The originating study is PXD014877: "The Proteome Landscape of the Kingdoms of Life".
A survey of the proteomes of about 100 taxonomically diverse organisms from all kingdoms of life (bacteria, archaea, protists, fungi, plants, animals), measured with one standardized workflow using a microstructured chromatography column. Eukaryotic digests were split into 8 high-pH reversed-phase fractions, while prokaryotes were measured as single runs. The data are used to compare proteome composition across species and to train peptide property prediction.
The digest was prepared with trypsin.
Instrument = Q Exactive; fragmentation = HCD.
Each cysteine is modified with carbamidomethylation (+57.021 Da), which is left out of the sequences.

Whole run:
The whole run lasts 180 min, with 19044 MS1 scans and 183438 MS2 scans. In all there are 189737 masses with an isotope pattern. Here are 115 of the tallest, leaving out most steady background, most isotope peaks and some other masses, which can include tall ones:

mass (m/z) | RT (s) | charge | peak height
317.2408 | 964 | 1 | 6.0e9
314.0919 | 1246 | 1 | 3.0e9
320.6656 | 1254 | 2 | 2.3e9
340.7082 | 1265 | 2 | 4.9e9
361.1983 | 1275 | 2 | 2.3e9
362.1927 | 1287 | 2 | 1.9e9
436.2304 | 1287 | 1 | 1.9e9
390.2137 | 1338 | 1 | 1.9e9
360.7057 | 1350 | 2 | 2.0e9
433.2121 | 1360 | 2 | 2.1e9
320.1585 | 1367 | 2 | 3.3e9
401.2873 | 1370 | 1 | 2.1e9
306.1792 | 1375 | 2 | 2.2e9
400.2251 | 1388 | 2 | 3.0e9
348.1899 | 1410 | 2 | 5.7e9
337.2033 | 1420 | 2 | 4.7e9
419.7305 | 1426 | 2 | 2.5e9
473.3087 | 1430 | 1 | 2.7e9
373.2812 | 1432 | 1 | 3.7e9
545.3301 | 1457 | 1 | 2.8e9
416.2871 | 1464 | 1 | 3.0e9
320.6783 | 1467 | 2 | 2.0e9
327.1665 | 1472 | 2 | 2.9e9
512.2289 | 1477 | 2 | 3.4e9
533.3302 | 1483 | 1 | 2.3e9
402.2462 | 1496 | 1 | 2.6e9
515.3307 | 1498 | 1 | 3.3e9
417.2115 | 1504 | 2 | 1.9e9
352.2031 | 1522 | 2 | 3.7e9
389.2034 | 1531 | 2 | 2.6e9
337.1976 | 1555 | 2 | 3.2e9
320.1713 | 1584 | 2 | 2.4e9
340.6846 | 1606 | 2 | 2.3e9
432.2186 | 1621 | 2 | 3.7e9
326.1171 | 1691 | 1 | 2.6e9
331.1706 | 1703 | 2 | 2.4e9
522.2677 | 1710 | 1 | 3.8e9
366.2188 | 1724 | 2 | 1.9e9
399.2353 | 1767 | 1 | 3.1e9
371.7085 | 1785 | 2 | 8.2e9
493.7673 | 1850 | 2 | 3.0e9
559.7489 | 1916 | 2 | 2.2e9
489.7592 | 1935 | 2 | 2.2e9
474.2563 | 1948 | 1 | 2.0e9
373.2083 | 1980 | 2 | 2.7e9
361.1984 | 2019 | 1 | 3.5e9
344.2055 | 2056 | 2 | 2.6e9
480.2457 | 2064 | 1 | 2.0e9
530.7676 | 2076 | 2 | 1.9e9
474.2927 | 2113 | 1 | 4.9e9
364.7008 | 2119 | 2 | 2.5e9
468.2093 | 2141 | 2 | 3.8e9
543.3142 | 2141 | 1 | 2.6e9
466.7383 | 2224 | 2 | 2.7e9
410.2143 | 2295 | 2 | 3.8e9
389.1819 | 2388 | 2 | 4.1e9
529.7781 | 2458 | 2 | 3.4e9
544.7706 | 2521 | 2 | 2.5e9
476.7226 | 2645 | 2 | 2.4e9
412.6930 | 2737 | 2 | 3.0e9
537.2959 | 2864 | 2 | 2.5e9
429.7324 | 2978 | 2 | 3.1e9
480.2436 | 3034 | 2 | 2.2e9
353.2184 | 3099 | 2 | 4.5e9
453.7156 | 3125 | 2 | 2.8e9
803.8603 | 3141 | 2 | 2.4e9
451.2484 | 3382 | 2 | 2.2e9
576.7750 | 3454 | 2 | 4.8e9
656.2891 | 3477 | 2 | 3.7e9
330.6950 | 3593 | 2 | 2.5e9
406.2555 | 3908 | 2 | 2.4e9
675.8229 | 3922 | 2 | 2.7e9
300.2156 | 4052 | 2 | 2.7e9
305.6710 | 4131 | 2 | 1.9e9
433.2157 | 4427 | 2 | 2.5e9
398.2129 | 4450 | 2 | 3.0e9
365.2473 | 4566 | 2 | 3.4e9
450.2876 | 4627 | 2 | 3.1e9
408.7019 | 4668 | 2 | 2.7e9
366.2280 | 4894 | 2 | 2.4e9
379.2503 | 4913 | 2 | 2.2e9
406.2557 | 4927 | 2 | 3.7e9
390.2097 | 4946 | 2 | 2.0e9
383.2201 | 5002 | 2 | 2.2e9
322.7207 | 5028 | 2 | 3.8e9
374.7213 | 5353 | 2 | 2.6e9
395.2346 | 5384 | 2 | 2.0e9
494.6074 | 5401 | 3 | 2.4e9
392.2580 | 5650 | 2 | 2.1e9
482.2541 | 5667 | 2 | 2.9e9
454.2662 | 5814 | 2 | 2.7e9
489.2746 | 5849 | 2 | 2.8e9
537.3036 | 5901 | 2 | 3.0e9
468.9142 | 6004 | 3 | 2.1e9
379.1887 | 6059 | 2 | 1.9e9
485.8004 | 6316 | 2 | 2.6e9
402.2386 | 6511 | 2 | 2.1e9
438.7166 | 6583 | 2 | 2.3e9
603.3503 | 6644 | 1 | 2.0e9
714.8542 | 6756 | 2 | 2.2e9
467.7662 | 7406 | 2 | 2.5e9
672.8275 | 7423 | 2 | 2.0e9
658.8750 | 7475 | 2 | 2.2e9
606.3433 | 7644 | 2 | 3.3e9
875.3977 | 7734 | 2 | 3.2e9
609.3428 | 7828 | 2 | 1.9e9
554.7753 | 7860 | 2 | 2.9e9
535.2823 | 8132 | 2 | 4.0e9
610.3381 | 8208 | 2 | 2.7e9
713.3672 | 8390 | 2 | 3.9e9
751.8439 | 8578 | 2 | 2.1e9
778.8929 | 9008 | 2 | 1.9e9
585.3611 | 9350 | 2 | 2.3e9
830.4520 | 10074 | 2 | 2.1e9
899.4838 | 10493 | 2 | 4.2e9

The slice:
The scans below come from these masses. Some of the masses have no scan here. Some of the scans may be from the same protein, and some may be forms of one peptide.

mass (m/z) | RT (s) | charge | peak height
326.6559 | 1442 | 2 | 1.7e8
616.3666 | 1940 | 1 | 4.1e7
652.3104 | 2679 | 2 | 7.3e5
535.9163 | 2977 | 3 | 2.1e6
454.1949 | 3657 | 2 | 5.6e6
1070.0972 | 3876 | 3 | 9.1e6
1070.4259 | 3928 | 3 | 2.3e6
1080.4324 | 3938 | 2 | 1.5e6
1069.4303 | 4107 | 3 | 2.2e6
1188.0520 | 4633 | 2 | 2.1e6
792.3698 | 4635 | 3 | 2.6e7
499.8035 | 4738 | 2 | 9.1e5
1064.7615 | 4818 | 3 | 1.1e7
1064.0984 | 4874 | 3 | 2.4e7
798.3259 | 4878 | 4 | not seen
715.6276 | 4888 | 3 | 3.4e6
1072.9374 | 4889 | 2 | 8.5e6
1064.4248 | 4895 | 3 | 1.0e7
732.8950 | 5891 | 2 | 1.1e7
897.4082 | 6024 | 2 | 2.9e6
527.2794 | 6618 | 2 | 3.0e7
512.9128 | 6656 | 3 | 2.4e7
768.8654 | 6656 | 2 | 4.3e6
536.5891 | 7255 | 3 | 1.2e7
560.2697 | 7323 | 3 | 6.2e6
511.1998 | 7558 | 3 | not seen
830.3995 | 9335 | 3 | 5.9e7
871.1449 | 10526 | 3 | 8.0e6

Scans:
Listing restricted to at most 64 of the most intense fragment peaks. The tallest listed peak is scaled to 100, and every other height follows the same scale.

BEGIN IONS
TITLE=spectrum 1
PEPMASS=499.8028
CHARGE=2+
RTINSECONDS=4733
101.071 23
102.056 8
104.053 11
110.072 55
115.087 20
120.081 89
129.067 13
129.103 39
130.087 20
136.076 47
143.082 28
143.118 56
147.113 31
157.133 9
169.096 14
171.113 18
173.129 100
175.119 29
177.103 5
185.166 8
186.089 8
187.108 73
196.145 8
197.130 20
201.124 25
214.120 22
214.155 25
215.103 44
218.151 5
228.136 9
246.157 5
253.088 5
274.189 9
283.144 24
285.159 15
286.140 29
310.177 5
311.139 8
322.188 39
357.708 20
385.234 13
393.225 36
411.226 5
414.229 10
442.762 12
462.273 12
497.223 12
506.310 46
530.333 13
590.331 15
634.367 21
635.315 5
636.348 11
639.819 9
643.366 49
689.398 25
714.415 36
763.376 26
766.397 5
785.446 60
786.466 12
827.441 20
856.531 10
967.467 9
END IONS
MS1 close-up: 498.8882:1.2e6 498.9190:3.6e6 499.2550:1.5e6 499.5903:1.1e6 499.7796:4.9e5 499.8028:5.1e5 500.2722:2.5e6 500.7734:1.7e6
Interpretation: AAAAALAAAAVK
Match probability: 0.60
Next best: something else 0.40
Protein: SWI/SNF related BAF chromatin remodeling complex subunit C2 (SMARCC2, A0A8V1A2V3), if the peptide is right
Fragment ions: a_2 = 115.087; y_1-H2O = 129.103; y_1-NH3 = 130.087; b_2 = 143.082; y_1 = 147.113; b_3 = 214.120; b_4 = 285.159; y_6 = 530.333; y_10 = 856.531

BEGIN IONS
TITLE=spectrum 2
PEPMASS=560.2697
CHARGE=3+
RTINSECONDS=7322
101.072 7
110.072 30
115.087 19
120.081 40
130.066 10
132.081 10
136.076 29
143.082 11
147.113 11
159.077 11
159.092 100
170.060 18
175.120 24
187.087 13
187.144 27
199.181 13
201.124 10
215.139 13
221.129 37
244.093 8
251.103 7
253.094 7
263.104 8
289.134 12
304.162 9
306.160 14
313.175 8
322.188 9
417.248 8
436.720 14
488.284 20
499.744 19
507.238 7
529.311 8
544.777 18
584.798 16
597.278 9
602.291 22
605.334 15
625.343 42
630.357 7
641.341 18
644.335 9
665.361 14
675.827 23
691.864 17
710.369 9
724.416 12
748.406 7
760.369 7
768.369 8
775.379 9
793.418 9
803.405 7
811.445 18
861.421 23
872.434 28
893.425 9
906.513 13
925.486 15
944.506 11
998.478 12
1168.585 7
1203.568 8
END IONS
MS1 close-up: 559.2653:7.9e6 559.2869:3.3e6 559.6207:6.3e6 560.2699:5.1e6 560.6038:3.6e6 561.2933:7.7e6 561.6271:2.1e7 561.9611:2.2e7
Interpretation: AAWFDYNSVHAIER
Match probability: 0.99
Next best: none close
Protein: SWI/SNF related BAF chromatin remodeling complex subunit C2 (SMARCC2, A0A8V1A2V3)
Fragment ions: imm(H) = 110.072; a_2 = 115.087; imm(F) = 120.081; imm(Y) = 136.076; b_2 = 143.082; imm(W) = 159.092; y_1 = 175.120; internal FD = 263.104; y_2 = 304.162; y_5^2 = 313.175; internal HAI = 322.188; y_3 = 417.248; y_4 = 488.284; y_9^2 = 544.777; y_10^2 = 602.291; y_5 = 625.343; y_11^2 = 675.827; y_6 = 724.416; y_7 = 811.445; y_8 = 925.486; y_10 = 1203.568

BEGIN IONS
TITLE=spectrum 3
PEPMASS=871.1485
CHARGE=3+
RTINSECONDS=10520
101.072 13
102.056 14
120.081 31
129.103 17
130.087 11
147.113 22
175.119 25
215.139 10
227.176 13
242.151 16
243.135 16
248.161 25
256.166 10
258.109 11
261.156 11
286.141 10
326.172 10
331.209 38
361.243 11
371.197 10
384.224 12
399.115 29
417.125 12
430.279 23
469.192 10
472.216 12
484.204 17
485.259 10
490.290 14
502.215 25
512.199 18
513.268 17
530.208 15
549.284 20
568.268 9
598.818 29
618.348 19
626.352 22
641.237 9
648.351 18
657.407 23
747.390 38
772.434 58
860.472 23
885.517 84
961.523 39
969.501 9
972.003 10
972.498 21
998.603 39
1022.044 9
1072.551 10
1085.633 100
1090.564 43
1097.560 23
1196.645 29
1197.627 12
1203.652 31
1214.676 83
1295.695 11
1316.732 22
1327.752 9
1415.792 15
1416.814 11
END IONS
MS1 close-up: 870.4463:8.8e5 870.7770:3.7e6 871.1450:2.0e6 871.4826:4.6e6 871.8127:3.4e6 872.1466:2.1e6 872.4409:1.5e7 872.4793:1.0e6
Interpretation: AALQELTQNQVVLLETLEQEITK
Match probability: 0.99
Next best: none close
Protein: Biogenesis of lysosome-related organelles complex 1 subunit 6 (BLOC1S6, A0A8V0YSV9)
Fragment ions: imm(Q) = 101.072; imm(E) = 102.056; y_1-H2O = 129.103; y_1-NH3 = 130.087; y_1 = 147.113; y_2 = 248.161; b_3 = 256.166; y_3 = 361.243; b_4 = 384.224; internal TQNQ = 472.216; y_4 = 490.290; b_5 = 513.268; y_5 = 618.348; b_6 = 626.352; y_6 = 747.390; y_7 = 860.472; y_8 = 961.523; b_9 = 969.501; y_9-H2O = 1072.551; y_9 = 1090.564; b_10 = 1097.560; y_10 = 1203.652; b_12 = 1295.695; y_11 = 1316.732; y_12 = 1415.792

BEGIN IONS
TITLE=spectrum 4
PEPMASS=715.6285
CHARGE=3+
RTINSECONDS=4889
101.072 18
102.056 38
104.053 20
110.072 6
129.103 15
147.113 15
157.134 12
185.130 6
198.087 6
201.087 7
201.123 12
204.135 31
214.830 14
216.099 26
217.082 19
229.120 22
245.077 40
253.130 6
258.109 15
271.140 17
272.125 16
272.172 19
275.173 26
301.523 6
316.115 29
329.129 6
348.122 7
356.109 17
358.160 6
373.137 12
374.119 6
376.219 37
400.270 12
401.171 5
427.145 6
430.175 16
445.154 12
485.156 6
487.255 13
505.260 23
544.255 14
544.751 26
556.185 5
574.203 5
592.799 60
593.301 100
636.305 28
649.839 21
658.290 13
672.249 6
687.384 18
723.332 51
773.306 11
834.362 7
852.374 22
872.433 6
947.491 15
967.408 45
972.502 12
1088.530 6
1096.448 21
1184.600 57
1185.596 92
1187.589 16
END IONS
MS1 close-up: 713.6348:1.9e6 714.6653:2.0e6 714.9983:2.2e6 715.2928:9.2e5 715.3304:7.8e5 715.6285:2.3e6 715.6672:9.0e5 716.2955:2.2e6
Interpretation: GGTMTDLDEQEDESMETAGK at M+1
Match probability: 0.99
Next best: none close
Protein: SWI/SNF related BAF chromatin remodeling complex subunit C2 (SMARCC2, A0A8V1A2V3)
Fragment ions: imm(Q) = 101.072; imm(E) = 102.056; imm(M) = 104.053; y_1-H2O = 129.103; y_1 = 147.113; b_3-H2O = 198.087; y_2 = 204.135; b_3 = 216.099; y_5^2 = 253.130; y_3 = 275.173; b_4-H2O = 329.129; internal MTD = 348.122; internal EDE-H2O = 356.109; internal LDE = 358.160; internal DEQ = 373.137; internal EDE = 374.119; y_4 = 376.219; b_5-H2O = 430.175; y_5-H2O = 487.255; y_5 = 505.260; y_6 = 636.305; b_7-H2O = 658.290; y_7 = 723.332; b_8-H2O = 773.306; y_8-H2O = 834.362; y_8 = 852.374; y_9 = 967.408; y_10 = 1096.448

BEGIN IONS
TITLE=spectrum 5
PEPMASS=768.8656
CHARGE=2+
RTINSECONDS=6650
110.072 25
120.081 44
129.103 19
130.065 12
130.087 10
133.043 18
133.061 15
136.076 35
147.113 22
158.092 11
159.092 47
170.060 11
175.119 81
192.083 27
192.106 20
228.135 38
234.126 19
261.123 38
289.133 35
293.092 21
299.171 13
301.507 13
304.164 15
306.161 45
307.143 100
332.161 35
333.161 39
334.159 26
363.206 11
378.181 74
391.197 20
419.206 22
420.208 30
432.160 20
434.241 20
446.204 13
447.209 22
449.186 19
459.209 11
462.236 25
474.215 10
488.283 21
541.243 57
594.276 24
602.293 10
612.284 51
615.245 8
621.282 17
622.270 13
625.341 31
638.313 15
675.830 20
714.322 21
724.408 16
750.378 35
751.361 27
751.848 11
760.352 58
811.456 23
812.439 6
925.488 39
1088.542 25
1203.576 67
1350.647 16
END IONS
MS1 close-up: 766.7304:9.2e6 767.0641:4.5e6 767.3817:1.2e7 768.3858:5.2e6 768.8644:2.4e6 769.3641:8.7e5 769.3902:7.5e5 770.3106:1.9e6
Against scan 2, the neutral mass is about 142.07 Da lighter. Shared peaks include scan 2's y_4, y_5, y_6, y_7, y_8, y_10, y_10^2 and y_11^2.
Interpretation: WFDYNSVHAIER
Match probability: 0.99
Next best: none close
Protein: SWI/SNF related BAF chromatin remodeling complex subunit C2 (SMARCC2, A0A8V1A2V3)
Fragment ions: imm(H) = 110.072; imm(F) = 120.081; imm(Y) = 136.076; y_1-NH3 = 158.092; imm(W) = 159.092; y_1 = 175.119; y_2 = 304.164; a_2 = 306.161; b_2 = 334.159; b_3 = 449.186; y_4 = 488.283; y_10^2 = 602.293; y_5 = 625.341; y_11^2 = 675.830; y_6 = 724.408; p-NH3^2 = 760.352; y_7 = 811.456; y_8 = 925.488; y_9 = 1088.542; y_10 = 1203.576; y_11 = 1350.647

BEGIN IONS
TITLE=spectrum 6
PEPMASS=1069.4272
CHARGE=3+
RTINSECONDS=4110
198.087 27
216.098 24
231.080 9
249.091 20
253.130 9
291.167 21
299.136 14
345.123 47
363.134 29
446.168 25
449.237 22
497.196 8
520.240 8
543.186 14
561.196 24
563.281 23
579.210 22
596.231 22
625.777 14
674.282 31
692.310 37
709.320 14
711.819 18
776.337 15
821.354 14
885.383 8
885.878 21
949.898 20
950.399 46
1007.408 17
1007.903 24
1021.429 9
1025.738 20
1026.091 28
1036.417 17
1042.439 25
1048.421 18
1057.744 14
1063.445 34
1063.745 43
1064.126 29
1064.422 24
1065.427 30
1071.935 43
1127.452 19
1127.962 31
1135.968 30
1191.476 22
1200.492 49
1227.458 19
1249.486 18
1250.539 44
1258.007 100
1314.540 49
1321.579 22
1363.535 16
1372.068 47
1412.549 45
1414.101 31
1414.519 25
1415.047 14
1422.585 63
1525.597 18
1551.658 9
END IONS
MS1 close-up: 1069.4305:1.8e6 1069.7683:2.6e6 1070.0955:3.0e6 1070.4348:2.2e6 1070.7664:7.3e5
Interpretation: GGTM[+15.9949]TDLDEQEDESMETAGKDEEENGTGSK
Match probability: 0.99
Next best: none close
Protein: SWI/SNF related BAF chromatin remodeling complex subunit C2 (SMARCC2, A0A8V1A2V3)
Fragment ions: b_3-H2O = 198.087; b_3 = 216.098; internal TM[+15.9949]-H2O = 231.080; internal TM[+15.9949] = 249.091; y_3 = 291.167; b_4-CH4SO = 299.136; b_4-H2O = 345.123; b_4 = 363.134; b_5-H2O = 446.168; y_5 = 449.237; b_6-H2O = 561.196; y_6 = 563.281; b_6 = 579.210; y_12^2 = 625.777; b_7-H2O = 674.282; y_7 = 692.310; y_14^2 = 711.819; y_15^2 = 776.337; y_8 = 821.354; y_17^2 = 885.383; y_18^2 = 949.898; y_9 = 950.399; y_19^2 = 1007.408; y_19^2 isotope = 1007.903; y_10-NH3 = 1048.421; p-H2O^3 = 1063.445; p-NH3^3 = 1063.745; b_10 = 1064.422; y_10 = 1065.427; y_20^2 = 1071.935; y_21-NH3^2 = 1127.452; y_21-NH3^2 isotope = 1127.962; y_21^2 = 1135.968; y_22-H2O^2 = 1191.476; y_22^2 = 1200.492; b_23-NH3^2 = 1249.486; y_12 = 1250.539; b_23^2 = 1258.007; y_24^2 = 1314.540; y_13 = 1321.579; y_25-NH3^2 = 1363.535; y_25^2 = 1372.068; y_26^2 = 1422.585; y_15 = 1551.658

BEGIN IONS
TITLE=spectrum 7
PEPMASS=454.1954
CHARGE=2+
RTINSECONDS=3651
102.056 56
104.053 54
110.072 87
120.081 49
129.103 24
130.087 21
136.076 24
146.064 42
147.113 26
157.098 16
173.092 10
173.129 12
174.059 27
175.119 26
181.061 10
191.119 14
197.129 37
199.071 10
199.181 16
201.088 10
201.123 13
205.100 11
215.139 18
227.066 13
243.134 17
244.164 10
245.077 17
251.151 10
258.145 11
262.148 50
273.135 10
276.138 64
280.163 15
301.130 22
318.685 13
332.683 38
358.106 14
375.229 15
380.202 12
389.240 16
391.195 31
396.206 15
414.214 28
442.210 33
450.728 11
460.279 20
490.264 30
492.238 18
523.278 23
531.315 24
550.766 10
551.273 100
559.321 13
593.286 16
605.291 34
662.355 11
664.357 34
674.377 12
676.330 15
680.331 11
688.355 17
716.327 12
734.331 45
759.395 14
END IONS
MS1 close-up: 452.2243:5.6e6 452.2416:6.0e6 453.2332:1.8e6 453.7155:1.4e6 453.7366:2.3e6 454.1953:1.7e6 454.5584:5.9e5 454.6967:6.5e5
Interpretation: none found

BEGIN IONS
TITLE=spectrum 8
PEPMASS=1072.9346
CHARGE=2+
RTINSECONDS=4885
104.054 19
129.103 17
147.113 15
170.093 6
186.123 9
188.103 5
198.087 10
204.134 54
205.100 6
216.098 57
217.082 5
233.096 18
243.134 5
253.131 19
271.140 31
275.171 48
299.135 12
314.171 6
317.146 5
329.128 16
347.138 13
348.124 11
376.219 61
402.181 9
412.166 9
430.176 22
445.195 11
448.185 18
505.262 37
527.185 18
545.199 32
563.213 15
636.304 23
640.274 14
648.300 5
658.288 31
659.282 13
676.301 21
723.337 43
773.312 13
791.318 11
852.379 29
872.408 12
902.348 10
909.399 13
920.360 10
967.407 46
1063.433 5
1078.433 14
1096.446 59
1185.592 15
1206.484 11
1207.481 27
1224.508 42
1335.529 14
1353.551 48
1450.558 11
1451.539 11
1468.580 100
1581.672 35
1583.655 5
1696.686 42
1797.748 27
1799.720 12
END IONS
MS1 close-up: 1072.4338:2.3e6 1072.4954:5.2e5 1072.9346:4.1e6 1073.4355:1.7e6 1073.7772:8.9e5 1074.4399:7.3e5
Interpretation: GGTMTDLDEQEDESMETAGK at M+1
Match probability: 0.99
Next best: none close
Protein: SWI/SNF related BAF chromatin remodeling complex subunit C2 (SMARCC2, A0A8V1A2V3)
Fragment ions: imm(M) = 104.054; y_1-H2O = 129.103; y_1 = 147.113; y_2-H2O = 186.123; a_3 = 188.103; b_3-H2O = 198.087; y_2 = 204.134; internal TM-CO = 205.100; b_3 = 216.098; internal TD = 217.082; internal TM = 233.096; y_3 = 275.171; b_4-H2O = 329.128; b_4 = 347.138; internal MTD = 348.124; y_4 = 376.219; b_5-H2O = 430.176; internal TDLD = 445.195; b_5 = 448.185; y_5 = 505.262; b_6-H2O = 545.199; b_6 = 563.213; y_6 = 636.304; a_7 = 648.300; b_7-H2O = 658.288; b_7 = 676.301; y_7 = 723.337; b_8-H2O = 773.312; b_8 = 791.318; y_8 = 852.379; b_9-H2O = 902.348; b_9 = 920.360; y_9 = 967.407; p-H2O^2 = 1063.433; y_10-H2O = 1078.433; y_10 = 1096.446; y_11-H2O = 1206.484; y_11-NH3 = 1207.481; y_11 = 1224.508; y_12-H2O = 1335.529; y_12 = 1353.551; y_13-H2O = 1450.558; y_13-NH3 = 1451.539; y_13 = 1468.580; y_14 = 1581.672; y_15 = 1696.686; y_16 = 1797.748

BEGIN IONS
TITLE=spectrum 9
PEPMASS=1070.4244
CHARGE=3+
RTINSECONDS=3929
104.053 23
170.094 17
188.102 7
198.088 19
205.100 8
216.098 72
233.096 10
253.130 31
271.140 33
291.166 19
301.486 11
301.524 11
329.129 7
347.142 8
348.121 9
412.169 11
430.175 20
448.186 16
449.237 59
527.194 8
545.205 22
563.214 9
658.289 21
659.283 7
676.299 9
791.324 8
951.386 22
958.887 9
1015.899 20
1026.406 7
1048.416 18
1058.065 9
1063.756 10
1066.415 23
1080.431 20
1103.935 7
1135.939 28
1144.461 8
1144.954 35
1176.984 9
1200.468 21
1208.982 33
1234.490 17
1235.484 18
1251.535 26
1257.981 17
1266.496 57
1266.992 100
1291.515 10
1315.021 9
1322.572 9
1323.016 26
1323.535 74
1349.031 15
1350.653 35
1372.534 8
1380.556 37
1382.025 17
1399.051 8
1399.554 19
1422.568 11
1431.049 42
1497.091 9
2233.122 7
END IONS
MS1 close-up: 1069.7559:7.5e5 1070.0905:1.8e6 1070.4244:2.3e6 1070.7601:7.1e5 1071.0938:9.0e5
Interpretation: GGTMTDLDEQEDESM[+15.9949]ETAGKDEEEN[+0.9840]GTGSK at M+2
Match probability: 0.90
Next best: none close
Protein: SWI/SNF related BAF chromatin remodeling complex subunit C2 (SMARCC2, A0A8V1A2V3)
Fragment ions: imm(M) = 104.053; a_3 = 188.102; b_3-H2O = 198.088; internal TM-CO = 205.100; b_3 = 216.098; internal TM = 233.096; y_3 = 291.166; b_4-H2O = 329.129; b_4 = 347.142; internal MTD = 348.121; b_5-H2O = 430.175; b_5 = 448.186; y_5 = 449.237; b_6-H2O = 545.205; b_6 = 563.214; b_7-H2O = 658.289; b_7 = 676.299; b_8 = 791.324; y_9 = 951.386; y_19^2 = 1015.899; b_10 = 1048.416; p-H2O^3 = 1063.756; y_10 = 1066.415; y_20^2 = 1080.431; y_21-NH3^2 = 1135.939; y_21^2 = 1144.461; y_21^2 isotope = 1144.954; y_22-CH4SO^2 = 1176.984; y_22-NH3^2 = 1200.468; y_22^2 = 1208.982; y_12-NH3 = 1234.490; y_12-NH3 isotope = 1235.484; y_12 = 1251.535; b_23^2 = 1257.981; y_23^2 = 1266.496; y_23^2 isotope = 1266.992; y_13 = 1322.572; y_24^2 = 1323.016; y_25^2 = 1380.556; y_26-NH3^2 = 1422.568; y_26^2 = 1431.049

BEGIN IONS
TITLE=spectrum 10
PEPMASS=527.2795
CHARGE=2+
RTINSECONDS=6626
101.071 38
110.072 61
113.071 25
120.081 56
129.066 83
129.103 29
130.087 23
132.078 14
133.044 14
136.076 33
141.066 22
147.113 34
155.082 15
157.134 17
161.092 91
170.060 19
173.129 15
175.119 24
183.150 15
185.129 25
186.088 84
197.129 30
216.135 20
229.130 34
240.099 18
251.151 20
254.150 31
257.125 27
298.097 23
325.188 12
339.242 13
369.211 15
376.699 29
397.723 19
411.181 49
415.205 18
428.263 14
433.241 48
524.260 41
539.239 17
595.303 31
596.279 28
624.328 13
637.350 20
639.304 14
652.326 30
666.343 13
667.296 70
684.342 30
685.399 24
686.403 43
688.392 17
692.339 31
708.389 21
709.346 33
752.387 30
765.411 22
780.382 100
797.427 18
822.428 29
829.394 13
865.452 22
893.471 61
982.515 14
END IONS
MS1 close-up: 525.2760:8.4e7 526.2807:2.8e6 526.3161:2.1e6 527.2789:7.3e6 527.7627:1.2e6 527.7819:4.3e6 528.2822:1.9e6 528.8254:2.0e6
Interpretation: AGGALCHILAA
Match probability: 0.99
Next best: none close
Protein: SWI/SNF related BAF chromatin remodeling complex subunit C2 (SMARCC2, A0A8V1A2V3)
Fragment ions: a_2 = 101.071; imm(H) = 110.072; b_2 = 129.066; imm(C(cam)) = 133.044; y_2 = 161.092; b_3 = 186.088; a_4 = 229.130; b_4 = 257.125; internal LCH = 411.181; a_7 = 639.304; b_7 = 667.296; y_6 = 684.342; a_8 = 752.387; b_8 = 780.382; y_7 = 797.427; b_9 = 893.471; y_10 = 982.515

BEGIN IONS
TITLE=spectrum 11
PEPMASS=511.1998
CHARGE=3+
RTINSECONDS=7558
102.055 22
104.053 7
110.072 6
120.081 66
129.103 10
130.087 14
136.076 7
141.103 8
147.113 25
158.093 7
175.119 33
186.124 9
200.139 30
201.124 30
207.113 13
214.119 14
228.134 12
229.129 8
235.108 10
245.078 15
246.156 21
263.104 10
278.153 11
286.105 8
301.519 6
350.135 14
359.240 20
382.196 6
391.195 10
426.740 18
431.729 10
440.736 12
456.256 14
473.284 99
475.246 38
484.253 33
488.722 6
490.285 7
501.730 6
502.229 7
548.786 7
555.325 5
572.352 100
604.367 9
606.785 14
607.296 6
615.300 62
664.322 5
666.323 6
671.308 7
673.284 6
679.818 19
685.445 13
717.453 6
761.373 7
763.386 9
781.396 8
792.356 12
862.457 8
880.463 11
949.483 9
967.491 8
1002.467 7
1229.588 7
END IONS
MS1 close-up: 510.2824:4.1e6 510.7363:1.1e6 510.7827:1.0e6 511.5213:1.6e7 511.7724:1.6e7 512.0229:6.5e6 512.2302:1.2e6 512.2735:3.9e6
Interpretation: unknown

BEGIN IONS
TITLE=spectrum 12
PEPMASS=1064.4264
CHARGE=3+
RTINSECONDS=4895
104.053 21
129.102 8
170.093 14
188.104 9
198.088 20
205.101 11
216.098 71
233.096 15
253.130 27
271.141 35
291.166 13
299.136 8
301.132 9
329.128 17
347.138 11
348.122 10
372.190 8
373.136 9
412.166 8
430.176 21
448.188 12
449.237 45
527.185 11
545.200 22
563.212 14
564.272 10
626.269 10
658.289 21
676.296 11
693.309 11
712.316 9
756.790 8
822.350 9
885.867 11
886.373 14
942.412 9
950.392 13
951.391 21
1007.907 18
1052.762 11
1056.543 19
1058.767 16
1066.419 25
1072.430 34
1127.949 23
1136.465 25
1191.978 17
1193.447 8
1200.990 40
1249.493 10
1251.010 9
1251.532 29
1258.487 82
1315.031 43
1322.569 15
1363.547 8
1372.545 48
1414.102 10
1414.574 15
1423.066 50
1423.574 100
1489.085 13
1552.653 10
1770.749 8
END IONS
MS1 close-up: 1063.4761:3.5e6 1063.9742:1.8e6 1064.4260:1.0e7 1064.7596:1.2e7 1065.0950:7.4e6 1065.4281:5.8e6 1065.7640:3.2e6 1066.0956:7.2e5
Compared with scan 6, the neutral mass is about 15.00 Da lighter. The peaks in common include that scan's b_3, y_3 and y_5.
Interpretation: GGTMTDLDEQEDESMETAGKDEEEN[+0.9840]GTGSK
Match probability: 0.99
Next best: none close
Protein: SWI/SNF related BAF chromatin remodeling complex subunit C2 (SMARCC2, A0A8V1A2V3)
Fragment ions: imm(M) = 104.053; y_1-H2O = 129.102; a_3 = 188.104; b_3-H2O = 198.088; internal TM-CO = 205.101; b_3 = 216.098; internal TM = 233.096; y_3 = 291.166; b_4-H2O = 329.128; b_4 = 347.138; internal MTD = 348.122; internal AGKD = 372.190; internal DEQ = 373.136; b_5-H2O = 430.176; b_5 = 448.188; y_5 = 449.237; b_6-H2O = 545.200; b_6 = 563.212; y_6 = 564.272; y_12^2 = 626.269; b_7-H2O = 658.289; b_7 = 676.296; y_7 = 693.309; y_14^2 = 712.316; y_8 = 822.350; y_17^2 = 885.867; y_17^2 isotope = 886.373; y_18^2 = 950.392; y_9 = 951.391; y_19^2 = 1007.907; p-NH3^3 = 1058.767; y_10 = 1066.419; y_20^2 = 1072.430; y_21-NH3^2 = 1127.949; y_21^2 = 1136.465; y_22-H2O^2 = 1191.978; y_22^2 = 1200.990; y_23-H2O^2 = 1249.493; y_12 = 1251.532; y_23^2 = 1258.487; y_24^2 = 1315.031; y_13 = 1322.569; y_25-H2O^2 = 1363.547; y_25^2 = 1372.545; y_26-NH3^2 = 1414.574; y_26^2 = 1423.066; y_26^2 isotope = 1423.574; y_15 = 1552.653; y_17 = 1770.749

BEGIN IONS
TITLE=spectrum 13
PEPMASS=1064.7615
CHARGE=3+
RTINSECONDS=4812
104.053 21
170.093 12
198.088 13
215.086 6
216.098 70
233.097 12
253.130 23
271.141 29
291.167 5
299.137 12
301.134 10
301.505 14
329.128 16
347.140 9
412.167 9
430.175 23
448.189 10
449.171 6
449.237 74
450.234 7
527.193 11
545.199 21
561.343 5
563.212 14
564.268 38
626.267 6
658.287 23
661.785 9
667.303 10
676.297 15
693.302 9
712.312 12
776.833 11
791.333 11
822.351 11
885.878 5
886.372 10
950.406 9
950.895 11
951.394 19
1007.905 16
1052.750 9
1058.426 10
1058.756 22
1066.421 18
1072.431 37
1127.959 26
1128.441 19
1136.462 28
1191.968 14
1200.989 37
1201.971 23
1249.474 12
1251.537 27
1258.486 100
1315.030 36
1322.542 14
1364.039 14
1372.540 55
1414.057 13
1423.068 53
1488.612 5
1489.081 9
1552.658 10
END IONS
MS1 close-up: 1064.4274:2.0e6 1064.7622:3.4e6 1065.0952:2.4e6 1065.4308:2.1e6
Interpretation: GGTMTDLDEQEDESMETAGKDEEEN[+0.9840]GTGSK at M+1
Match probability: 0.90
Next best: none close
Protein: SWI/SNF related BAF chromatin remodeling complex subunit C2 (SMARCC2, A0A8V1A2V3)
Fragment ions: imm(M) = 104.053; b_3-H2O = 198.088; internal TM-H2O = 215.086; b_3 = 216.098; internal TM = 233.097; y_3 = 291.167; b_4-H2O = 329.128; b_4 = 347.140; b_5-H2O = 430.175; b_5 = 448.189; internal TMTD = 449.171; y_5 = 449.237; b_6-H2O = 545.199; b_6 = 563.212; y_6 = 564.268; y_12^2 = 626.267; b_7-H2O = 658.287; y_13^2 = 661.785; b_7 = 676.297; y_7 = 693.302; y_14^2 = 712.312; y_15^2 = 776.833; b_8 = 791.333; y_8 = 822.351; y_17^2 = 885.878; y_17^2 isotope = 886.372; y_18^2 = 950.406; y_9 = 951.394; y_19^2 = 1007.905; p-H2O^3 = 1058.426; p-NH3^3 = 1058.756; y_10 = 1066.421; y_20^2 = 1072.431; y_21-NH3^2 = 1127.959; y_21^2 = 1136.462; y_22-H2O^2 = 1191.968; y_22^2 = 1200.989; y_23-H2O^2 = 1249.474; y_12 = 1251.537; y_23^2 = 1258.486; y_24^2 = 1315.030; y_25-NH3^2 = 1364.039; y_25^2 = 1372.540; y_26-H2O^2 = 1414.057; y_26^2 = 1423.068; y_27^2 = 1488.612; y_15 = 1552.658

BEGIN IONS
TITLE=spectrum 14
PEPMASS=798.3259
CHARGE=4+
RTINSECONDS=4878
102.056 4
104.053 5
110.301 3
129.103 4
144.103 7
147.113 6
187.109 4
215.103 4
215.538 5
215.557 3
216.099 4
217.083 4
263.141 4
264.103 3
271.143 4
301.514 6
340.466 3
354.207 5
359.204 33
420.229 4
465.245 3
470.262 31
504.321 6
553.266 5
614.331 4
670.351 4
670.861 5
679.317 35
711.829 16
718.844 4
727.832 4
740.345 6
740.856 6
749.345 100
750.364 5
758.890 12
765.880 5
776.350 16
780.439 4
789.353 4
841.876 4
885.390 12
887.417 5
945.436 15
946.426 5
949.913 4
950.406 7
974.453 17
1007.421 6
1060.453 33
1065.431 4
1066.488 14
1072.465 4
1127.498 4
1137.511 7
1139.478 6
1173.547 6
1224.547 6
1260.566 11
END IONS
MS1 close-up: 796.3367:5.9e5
Against scan 12, this peptide measures about 0.98 Da lighter. The peaks in common include that scan's b_3. Moved by the same mass, divided by the ion's charge: scan 12's y_9 to 950.406, y_10 to 1065.431, y_14^2 to 711.829, y_17^2 to 885.390, y_18^2 to 949.913.
Interpretation: GGTMTDLDEQEDESMETAGKDEEENGTGSK
Match probability: 0.90
Next best: none close
Protein: SWI/SNF related BAF chromatin remodeling complex subunit C2 (SMARCC2, A0A8V1A2V3)
Fragment ions: imm(E) = 102.056; imm(M) = 104.053; y_1-H2O = 129.103; y_1 = 147.113; b_3 = 216.099; y_14^2 = 711.829; y_15^2 = 776.350; y_16^2 = 841.876; y_17^2 = 885.390; y_18^2 = 949.913; y_9 = 950.406; y_19^2 = 1007.421; y_10 = 1065.431

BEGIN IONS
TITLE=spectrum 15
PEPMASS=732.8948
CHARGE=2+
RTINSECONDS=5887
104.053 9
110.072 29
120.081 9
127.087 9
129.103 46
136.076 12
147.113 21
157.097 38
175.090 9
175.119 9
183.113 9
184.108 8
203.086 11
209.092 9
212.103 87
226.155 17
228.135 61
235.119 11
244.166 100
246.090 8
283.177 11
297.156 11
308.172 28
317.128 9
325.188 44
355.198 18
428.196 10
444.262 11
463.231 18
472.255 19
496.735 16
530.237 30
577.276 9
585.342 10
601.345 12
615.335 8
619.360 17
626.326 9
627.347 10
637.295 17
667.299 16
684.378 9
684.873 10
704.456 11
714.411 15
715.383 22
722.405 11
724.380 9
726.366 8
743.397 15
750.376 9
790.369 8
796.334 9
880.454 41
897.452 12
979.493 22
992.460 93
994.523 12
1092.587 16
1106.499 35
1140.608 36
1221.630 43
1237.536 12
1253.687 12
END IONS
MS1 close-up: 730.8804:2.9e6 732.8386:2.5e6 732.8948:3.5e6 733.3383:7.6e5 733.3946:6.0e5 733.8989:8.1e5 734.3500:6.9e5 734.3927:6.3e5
Interpretation: PNIFLHQEIEPK
Match probability: 0.99
Next best: none close
Protein: SWI/SNF related BAF chromatin remodeling complex subunit C2 (SMARCC2, A0A8V1A2V3)
Fragment ions: imm(H) = 110.072; imm(F) = 120.081; y_1-H2O = 129.103; y_1 = 147.113; a_2 = 184.108; b_2 = 212.103; y_2-H2O = 226.155; internal NI = 228.135; y_2 = 244.166; b_3 = 325.188; y_3-H2O = 355.198; a_4 = 444.262; b_4 = 472.255; b_5 = 585.342; y_5 = 615.335; y_10^2 = 627.347; y_11^2 = 684.378; y_11^2 isotope = 684.873; b_6 = 722.405; p-NH3^2 = 724.380; y_6-NH3 = 726.366; y_6 = 743.397; y_7 = 880.454; b_8 = 979.493; b_9 = 1092.587; y_9 = 1140.608; b_10 = 1221.630; y_10 = 1253.687

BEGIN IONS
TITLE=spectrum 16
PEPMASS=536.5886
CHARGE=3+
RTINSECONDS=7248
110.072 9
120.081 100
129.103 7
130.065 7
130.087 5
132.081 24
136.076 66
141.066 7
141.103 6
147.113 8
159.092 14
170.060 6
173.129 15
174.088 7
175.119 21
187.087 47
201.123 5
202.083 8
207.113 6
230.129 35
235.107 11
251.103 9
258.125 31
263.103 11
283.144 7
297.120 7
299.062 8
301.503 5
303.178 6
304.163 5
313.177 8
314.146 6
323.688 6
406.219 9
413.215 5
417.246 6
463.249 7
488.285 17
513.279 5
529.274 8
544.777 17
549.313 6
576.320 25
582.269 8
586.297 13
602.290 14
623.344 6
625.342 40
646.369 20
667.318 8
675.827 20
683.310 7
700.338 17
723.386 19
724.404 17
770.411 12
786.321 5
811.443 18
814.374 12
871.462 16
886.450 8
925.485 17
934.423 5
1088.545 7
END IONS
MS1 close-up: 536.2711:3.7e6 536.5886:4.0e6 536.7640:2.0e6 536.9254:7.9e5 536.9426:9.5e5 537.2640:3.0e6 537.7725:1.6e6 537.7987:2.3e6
Compared with scan 5, this peptide measures about 71.03 Da heavier. Recurring here: that scan's y_4, y_5, y_6, y_7, y_8, y_9, y_10^2 and y_11^2.
Interpretation: AWFDYNSVHAIER
Match probability: 0.90
Next best: none close
Protein: SWI/SNF related BAF chromatin remodeling complex subunit C2 (SMARCC2, A0A8V1A2V3)
Fragment ions: imm(H) = 110.072; imm(F) = 120.081; imm(Y) = 136.076; imm(W) = 159.092; internal NS-CO = 174.088; y_1 = 175.119; internal NS = 202.083; a_2 = 230.129; internal FD-CO = 235.107; b_2 = 258.125; internal FD = 263.103; y_2 = 304.163; y_5^2 = 313.177; y_7^2 = 406.219; y_3 = 417.246; y_8^2 = 463.249; y_4 = 488.285; y_9^2 = 544.777; y_10^2 = 602.290; y_5 = 625.342; y_11-NH3^2 = 667.318; y_11^2 = 675.827; y_6 = 724.404; y_7 = 811.443; y_8 = 925.485; y_9 = 1088.545

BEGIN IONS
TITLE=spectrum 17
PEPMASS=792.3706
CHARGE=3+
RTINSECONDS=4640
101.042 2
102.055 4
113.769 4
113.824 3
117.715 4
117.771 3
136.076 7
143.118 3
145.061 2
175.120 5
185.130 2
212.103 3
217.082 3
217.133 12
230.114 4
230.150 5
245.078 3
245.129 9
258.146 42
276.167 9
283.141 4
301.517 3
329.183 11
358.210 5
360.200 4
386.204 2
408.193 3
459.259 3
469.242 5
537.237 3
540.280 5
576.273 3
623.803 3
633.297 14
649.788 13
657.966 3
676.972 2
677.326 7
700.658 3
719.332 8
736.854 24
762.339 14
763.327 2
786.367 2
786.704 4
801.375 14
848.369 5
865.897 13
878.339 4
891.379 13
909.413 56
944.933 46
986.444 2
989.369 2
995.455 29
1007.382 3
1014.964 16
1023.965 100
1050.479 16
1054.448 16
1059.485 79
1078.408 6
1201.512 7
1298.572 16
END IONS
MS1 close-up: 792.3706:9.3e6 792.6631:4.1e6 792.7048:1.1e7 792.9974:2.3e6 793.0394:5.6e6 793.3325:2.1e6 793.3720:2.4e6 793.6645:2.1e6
Interpretation: SGIAGTASEEPERIEEGGAEETR
Match probability: 0.99
Next best: none close
Protein: SWI/SNF related BAF chromatin remodeling complex subunit C2 (SMARCC2, A0A8V1A2V3)
Fragment ions: imm(E) = 102.055; b_2 = 145.061; y_1 = 175.120; internal IA = 185.130; internal AGT-H2O = 212.103; internal SE = 217.082; internal AGT = 230.114; a_3 = 230.150; b_3 = 258.146; y_2 = 276.167; b_4 = 329.183; a_5 = 358.210; b_5 = 386.204; b_6-H2O = 469.242; y_10-NH3^2 = 537.237; b_7-H2O = 540.280; y_11^2 = 623.803; y_7 = 719.332; y_13^2 = 736.854; p-H2O^3 = 786.367; p-H2O^3 isotope = 786.704; y_14^2 = 801.375; y_8 = 848.369; y_15^2 = 865.897; y_16^2 = 909.413; y_17^2 = 944.933; y_18-H2O^2 = 986.444; y_18^2 = 995.455; y_19-H2O^2 = 1014.964; y_19^2 = 1023.965; b_21^2 = 1050.479; y_20^2 = 1059.485

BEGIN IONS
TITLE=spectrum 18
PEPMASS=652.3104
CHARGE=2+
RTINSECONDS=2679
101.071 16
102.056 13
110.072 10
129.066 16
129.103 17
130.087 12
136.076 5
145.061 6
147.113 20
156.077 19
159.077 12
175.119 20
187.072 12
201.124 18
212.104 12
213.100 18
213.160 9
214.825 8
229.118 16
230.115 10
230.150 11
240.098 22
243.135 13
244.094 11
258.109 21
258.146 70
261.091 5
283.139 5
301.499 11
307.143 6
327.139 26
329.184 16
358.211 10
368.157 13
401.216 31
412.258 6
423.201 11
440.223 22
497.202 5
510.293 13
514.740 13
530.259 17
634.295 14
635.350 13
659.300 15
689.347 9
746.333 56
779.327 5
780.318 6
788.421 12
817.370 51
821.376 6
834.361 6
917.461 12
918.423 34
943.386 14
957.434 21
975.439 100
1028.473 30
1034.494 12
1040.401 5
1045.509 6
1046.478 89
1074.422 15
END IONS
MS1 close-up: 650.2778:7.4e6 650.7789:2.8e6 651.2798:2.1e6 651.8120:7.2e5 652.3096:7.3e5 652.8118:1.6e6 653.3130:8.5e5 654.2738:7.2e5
Relative to scan 17, this peptide measures about 1071.48 Da lighter. Recurring here: that scan's b_2, b_3, b_4 and y_1.
Interpretation: SGIAGTASEEPER
Match probability: 0.99
Next best: none close
Protein: SWI/SNF related BAF chromatin remodeling complex subunit C2 (SMARCC2, A0A8V1A2V3)
Fragment ions: internal AG-CO = 101.071; imm(E) = 102.056; internal AG = 129.066; b_2 = 145.061; internal GT = 159.077; y_1 = 175.119; internal AGT-H2O = 212.104; internal AGT = 230.115; a_3 = 230.150; b_3 = 258.146; b_4 = 329.184; y_3 = 401.216; y_10-H2O^2 = 514.740; y_4 = 530.259; y_5 = 659.300; y_6 = 746.333; y_7 = 817.370; y_8 = 918.423; y_9-H2O = 957.434; y_9 = 975.439; y_10-H2O = 1028.473; y_10 = 1046.478

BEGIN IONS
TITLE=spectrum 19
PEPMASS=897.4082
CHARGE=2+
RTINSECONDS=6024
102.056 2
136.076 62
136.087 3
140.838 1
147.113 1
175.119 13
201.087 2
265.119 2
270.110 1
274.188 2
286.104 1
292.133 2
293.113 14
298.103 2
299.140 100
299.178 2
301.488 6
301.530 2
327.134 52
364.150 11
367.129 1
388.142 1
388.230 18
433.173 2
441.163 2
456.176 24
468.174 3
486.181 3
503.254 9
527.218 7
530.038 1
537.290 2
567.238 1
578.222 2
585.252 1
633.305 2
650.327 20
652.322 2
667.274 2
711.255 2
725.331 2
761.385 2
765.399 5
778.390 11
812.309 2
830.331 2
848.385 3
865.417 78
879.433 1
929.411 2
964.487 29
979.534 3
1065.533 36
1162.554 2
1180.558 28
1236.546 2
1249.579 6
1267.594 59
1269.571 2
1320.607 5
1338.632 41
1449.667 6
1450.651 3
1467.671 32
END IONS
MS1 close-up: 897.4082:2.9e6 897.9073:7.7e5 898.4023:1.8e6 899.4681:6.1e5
Interpretation: YYEASDTVSQFDNVR
Match probability: 0.90
Next best: none close
Protein: SWI/SNF related BAF chromatin remodeling complex subunit C2 (SMARCC2, A0A8V1A2V3)
Fragment ions: imm(E) = 102.056; imm(Y) = 136.076; y_1 = 175.119; internal EA = 201.087; internal YE-CO = 265.119; y_2 = 274.188; internal YE = 293.113; a_2 = 299.140; b_2 = 327.134; internal YEA = 364.150; y_3 = 388.230; b_3 = 456.176; y_4 = 503.254; b_4 = 527.218; y_5-NH3 = 633.305; y_5 = 650.327; y_13-H2O^2 = 725.331; y_6 = 778.390; b_7-H2O = 812.309; y_7-NH3 = 848.385; y_7 = 865.417; y_8 = 964.487; y_9 = 1065.533; y_10-H2O = 1162.554; y_10 = 1180.558; y_11-H2O = 1249.579; y_11 = 1267.594; y_12 = 1338.632; y_13-H2O = 1449.667; y_13-NH3 = 1450.651; y_13 = 1467.671

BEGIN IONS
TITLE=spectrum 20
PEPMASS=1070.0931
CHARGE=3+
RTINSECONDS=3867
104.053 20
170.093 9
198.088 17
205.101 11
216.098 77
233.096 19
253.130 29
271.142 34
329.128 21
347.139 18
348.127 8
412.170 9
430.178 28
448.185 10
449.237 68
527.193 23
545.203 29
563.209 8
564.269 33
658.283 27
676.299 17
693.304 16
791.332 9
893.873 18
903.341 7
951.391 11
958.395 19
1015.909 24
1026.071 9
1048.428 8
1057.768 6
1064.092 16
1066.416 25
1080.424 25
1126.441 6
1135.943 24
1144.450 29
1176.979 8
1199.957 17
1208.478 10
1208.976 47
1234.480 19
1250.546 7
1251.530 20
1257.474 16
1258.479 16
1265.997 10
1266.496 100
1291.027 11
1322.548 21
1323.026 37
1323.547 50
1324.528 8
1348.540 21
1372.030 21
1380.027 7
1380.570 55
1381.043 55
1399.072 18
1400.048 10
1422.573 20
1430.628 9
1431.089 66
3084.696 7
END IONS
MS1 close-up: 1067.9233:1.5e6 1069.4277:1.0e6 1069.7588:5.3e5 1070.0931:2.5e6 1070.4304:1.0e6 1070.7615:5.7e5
Interpretation: GGTMTDLDEQEDESM[+15.9949]ETAGKDEEEN[+0.9840]GTGSK at M+1
Match probability: 0.90
Next best: none close
Protein: SWI/SNF related BAF chromatin remodeling complex subunit C2 (SMARCC2, A0A8V1A2V3)
Fragment ions: imm(M) = 104.053; b_3-H2O = 198.088; internal TM-CO = 205.101; b_3 = 216.098; internal TM = 233.096; b_4-H2O = 329.128; b_4 = 347.139; b_5-H2O = 430.178; b_5 = 448.185; y_5 = 449.237; b_6-H2O = 545.203; b_6 = 563.209; y_6 = 564.269; b_7-H2O = 658.283; b_7 = 676.299; y_7 = 693.304; b_8 = 791.332; y_17^2 = 893.873; y_9 = 951.391; y_18^2 = 958.395; y_19^2 = 1015.909; b_10 = 1048.428; p-NH3^3 = 1064.092; y_10 = 1066.416; y_20^2 = 1080.424; y_21-NH3^2 = 1135.943; y_21^2 = 1144.450; y_22-CH4SO^2 = 1176.979; y_22-H2O^2 = 1199.957; y_22^2 = 1208.976; y_12 = 1251.530; y_23-H2O^2 = 1257.474; y_23^2 = 1266.496; y_24-CH4SO^2 = 1291.027; y_13 = 1322.548; y_24^2 = 1323.026; y_13 isotope = 1323.547; y_25-CH4SO^2 = 1348.540; y_25-NH3^2 = 1372.030; b_25^2 = 1380.027; y_25^2 = 1380.570; y_26-CH4SO^2 = 1399.072; y_26-NH3^2 = 1422.573; y_26^2 = 1431.089

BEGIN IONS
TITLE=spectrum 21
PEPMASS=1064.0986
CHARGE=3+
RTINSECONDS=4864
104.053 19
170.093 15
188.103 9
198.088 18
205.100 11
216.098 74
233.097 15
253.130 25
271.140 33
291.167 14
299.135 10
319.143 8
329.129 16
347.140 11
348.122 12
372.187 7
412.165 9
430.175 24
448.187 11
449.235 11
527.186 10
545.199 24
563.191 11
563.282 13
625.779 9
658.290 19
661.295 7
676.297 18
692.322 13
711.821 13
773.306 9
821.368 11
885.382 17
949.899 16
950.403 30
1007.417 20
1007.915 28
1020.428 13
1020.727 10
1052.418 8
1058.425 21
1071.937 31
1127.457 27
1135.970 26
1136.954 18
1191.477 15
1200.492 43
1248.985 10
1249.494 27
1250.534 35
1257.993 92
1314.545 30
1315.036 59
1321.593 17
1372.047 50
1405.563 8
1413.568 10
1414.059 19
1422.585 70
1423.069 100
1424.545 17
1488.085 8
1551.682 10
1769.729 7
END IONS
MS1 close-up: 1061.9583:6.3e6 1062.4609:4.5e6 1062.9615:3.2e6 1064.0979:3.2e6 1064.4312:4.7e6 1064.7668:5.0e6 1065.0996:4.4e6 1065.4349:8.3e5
Same neutral mass as scan 14, at another charge and at about the same time. The peaks in common include that scan's b_3, y_9, y_14^2, y_17^2, y_18^2 and y_19^2.
Interpretation: GGTMTDLDEQEDESMETAGKDEEENGTGSK
Match probability: 0.99
Next best: none close
Protein: SWI/SNF related BAF chromatin remodeling complex subunit C2 (SMARCC2, A0A8V1A2V3)
Fragment ions: imm(M) = 104.053; a_3 = 188.103; b_3-H2O = 198.088; internal TM-CO = 205.100; b_3 = 216.098; internal TM = 233.097; y_3 = 291.167; a_4 = 319.143; b_4-H2O = 329.129; b_4 = 347.140; internal MTD = 348.122; internal AGKD = 372.187; b_5-H2O = 430.175; b_5 = 448.187; y_5 = 449.235; b_6-H2O = 545.199; y_6 = 563.282; y_12^2 = 625.779; b_7-H2O = 658.290; y_13^2 = 661.295; b_7 = 676.297; y_7 = 692.322; y_14^2 = 711.821; b_8-H2O = 773.306; y_8 = 821.368; y_17^2 = 885.382; y_18^2 = 949.899; y_9 = 950.403; y_19^2 = 1007.417; y_19^2 isotope = 1007.915; p-NH3^3 = 1058.425; y_20^2 = 1071.937; y_21-NH3^2 = 1127.457; y_21^2 = 1135.970; y_22-H2O^2 = 1191.477; y_22^2 = 1200.492; y_23-H2O^2 = 1248.985; y_23-NH3^2 = 1249.494; y_12 = 1250.534; y_23^2 = 1257.993; y_24^2 = 1314.545; y_24^2 isotope = 1315.036; y_13 = 1321.593; y_25^2 = 1372.047; y_26-H2O^2 = 1413.568; y_26-NH3^2 = 1414.059; y_26^2 = 1422.585; y_27^2 = 1488.085; y_15 = 1551.682; y_17 = 1769.729

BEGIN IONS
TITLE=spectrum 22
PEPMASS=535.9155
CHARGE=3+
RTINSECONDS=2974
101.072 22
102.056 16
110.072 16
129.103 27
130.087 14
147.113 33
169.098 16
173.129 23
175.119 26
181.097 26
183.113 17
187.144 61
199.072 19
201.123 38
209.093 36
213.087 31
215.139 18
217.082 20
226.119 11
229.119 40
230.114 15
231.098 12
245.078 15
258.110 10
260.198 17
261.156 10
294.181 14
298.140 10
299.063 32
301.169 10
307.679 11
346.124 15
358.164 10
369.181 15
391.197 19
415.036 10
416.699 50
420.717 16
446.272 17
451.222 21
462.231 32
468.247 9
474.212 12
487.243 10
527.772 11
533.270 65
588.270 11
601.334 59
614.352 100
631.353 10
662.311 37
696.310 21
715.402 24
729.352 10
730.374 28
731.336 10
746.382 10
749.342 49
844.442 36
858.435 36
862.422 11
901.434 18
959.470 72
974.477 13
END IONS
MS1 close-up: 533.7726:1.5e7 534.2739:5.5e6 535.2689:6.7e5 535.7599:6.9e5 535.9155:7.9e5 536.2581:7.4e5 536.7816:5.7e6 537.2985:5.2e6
Interpretation: TLTDEVN[+0.9840]SPDSDRR
Match probability: 0.75
Next best: something else 0.25
Protein: SWI/SNF related BAF chromatin remodeling complex subunit C2 (SMARCC2, A0A8V1A2V3), if the peptide is right
Fragment ions: imm(E) = 102.056; y_1 = 175.119; a_2 = 187.144; b_2 = 215.139; y_7^2 = 416.699; y_8^2 = 474.212; y_10^2 = 588.270; y_12^2 = 696.310

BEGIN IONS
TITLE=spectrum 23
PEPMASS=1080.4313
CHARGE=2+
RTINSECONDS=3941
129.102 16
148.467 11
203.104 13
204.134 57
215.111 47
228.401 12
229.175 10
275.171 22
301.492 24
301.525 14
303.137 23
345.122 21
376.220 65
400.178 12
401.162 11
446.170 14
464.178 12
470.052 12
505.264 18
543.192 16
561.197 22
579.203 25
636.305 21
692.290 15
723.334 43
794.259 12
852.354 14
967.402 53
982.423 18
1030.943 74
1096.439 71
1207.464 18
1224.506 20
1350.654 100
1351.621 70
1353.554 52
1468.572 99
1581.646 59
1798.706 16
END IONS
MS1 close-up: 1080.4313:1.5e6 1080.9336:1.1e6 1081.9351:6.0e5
Relative to scan 6, the neutral mass is about 1046.41 Da lighter. The peaks in common include that scan's b_6. Moved by the same mass: scan 6's y_12 to 204.134 (y_2 here), y_13 to 275.171 (y_3 here).
Interpretation: GGTM[+15.9949]TDLDEQEDESMETAGK
Match probability: 0.99
Next best: none close
Protein: SWI/SNF related BAF chromatin remodeling complex subunit C2 (SMARCC2, A0A8V1A2V3)
Fragment ions: y_1-H2O = 129.102; y_2 = 204.134; y_3 = 275.171; b_4-H2O = 345.122; y_4 = 376.220; b_5-H2O = 446.170; b_5 = 464.178; y_5 = 505.264; b_6-H2O = 561.197; b_6 = 579.203; y_6 = 636.305; b_7 = 692.290; y_7 = 723.334; y_9 = 967.402; y_10 = 1096.439; y_11-NH3 = 1207.464; y_11 = 1224.506; y_12 = 1353.554; y_13 = 1468.572; y_14 = 1581.646

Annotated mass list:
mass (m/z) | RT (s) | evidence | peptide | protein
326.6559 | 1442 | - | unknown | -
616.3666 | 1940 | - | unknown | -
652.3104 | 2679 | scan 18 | SGIAGTASEEPER | SMARCC2
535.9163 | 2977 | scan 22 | TLTDEVN[+0.9840]SPDSDRR (uncertain) | SMARCC2, if the peptide is right
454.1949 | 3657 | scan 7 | unknown | -
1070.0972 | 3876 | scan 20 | GGTMTDLDEQEDESM[+15.9949]ETAGKDEEEN[+0.9840]GTGSK at M+1 | SMARCC2
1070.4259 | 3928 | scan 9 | GGTMTDLDEQEDESM[+15.9949]ETAGKDEEEN[+0.9840]GTGSK at M+2 | SMARCC2
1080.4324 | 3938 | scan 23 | GGTM[+15.9949]TDLDEQEDESMETAGK | SMARCC2
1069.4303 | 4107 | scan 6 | GGTM[+15.9949]TDLDEQEDESMETAGKDEEENGTGSK | SMARCC2
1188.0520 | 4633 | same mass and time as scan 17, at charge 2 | SGIAGTASEEPERIEEGGAEETR | SMARCC2
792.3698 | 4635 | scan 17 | SGIAGTASEEPERIEEGGAEETR | SMARCC2
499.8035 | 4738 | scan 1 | AAAAALAAAAVK (uncertain) | SMARCC2, if the peptide is right
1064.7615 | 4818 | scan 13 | GGTMTDLDEQEDESMETAGKDEEEN[+0.9840]GTGSK at M+1 | SMARCC2
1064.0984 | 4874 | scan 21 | GGTMTDLDEQEDESMETAGKDEEENGTGSK | SMARCC2
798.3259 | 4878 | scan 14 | GGTMTDLDEQEDESMETAGKDEEENGTGSK | SMARCC2
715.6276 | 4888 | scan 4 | GGTMTDLDEQEDESMETAGK at M+1 | SMARCC2
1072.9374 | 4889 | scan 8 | GGTMTDLDEQEDESMETAGK at M+1 | SMARCC2
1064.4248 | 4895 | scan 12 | GGTMTDLDEQEDESMETAGKDEEEN[+0.9840]GTGSK | SMARCC2
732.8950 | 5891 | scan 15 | PNIFLHQEIEPK | SMARCC2
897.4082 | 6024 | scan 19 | YYEASDTVSQFDNVR | SMARCC2
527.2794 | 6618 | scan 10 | AGGALCHILAA | SMARCC2
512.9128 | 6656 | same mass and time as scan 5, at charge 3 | WFDYNSVHAIER | SMARCC2
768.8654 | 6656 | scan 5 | WFDYNSVHAIER | SMARCC2
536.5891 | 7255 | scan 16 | AWFDYNSVHAIER | SMARCC2
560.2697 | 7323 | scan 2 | AAWFDYNSVHAIER | SMARCC2
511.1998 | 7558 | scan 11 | unknown | -
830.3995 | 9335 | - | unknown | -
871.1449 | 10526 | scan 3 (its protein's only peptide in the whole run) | AALQELTQNQVVLLETLEQEITK | BLOC1S6 (rests on one peptide)

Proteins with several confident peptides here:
- Scans 2, 4, 5, 6, 8, 9, 10, 12, 13, 14, 15, 16, 17, 18, 19, 20, 21 and 23: 10 peptides of SWI/SNF related BAF chromatin remodeling complex subunit C2 (SMARCC2, A0A8V1A2V3). These scans cover residues 14-28, 86-96, 140-151, 374-403, 430-443 and 770-792 of its 1220 residues. Scans 1 and 22 may belong here too.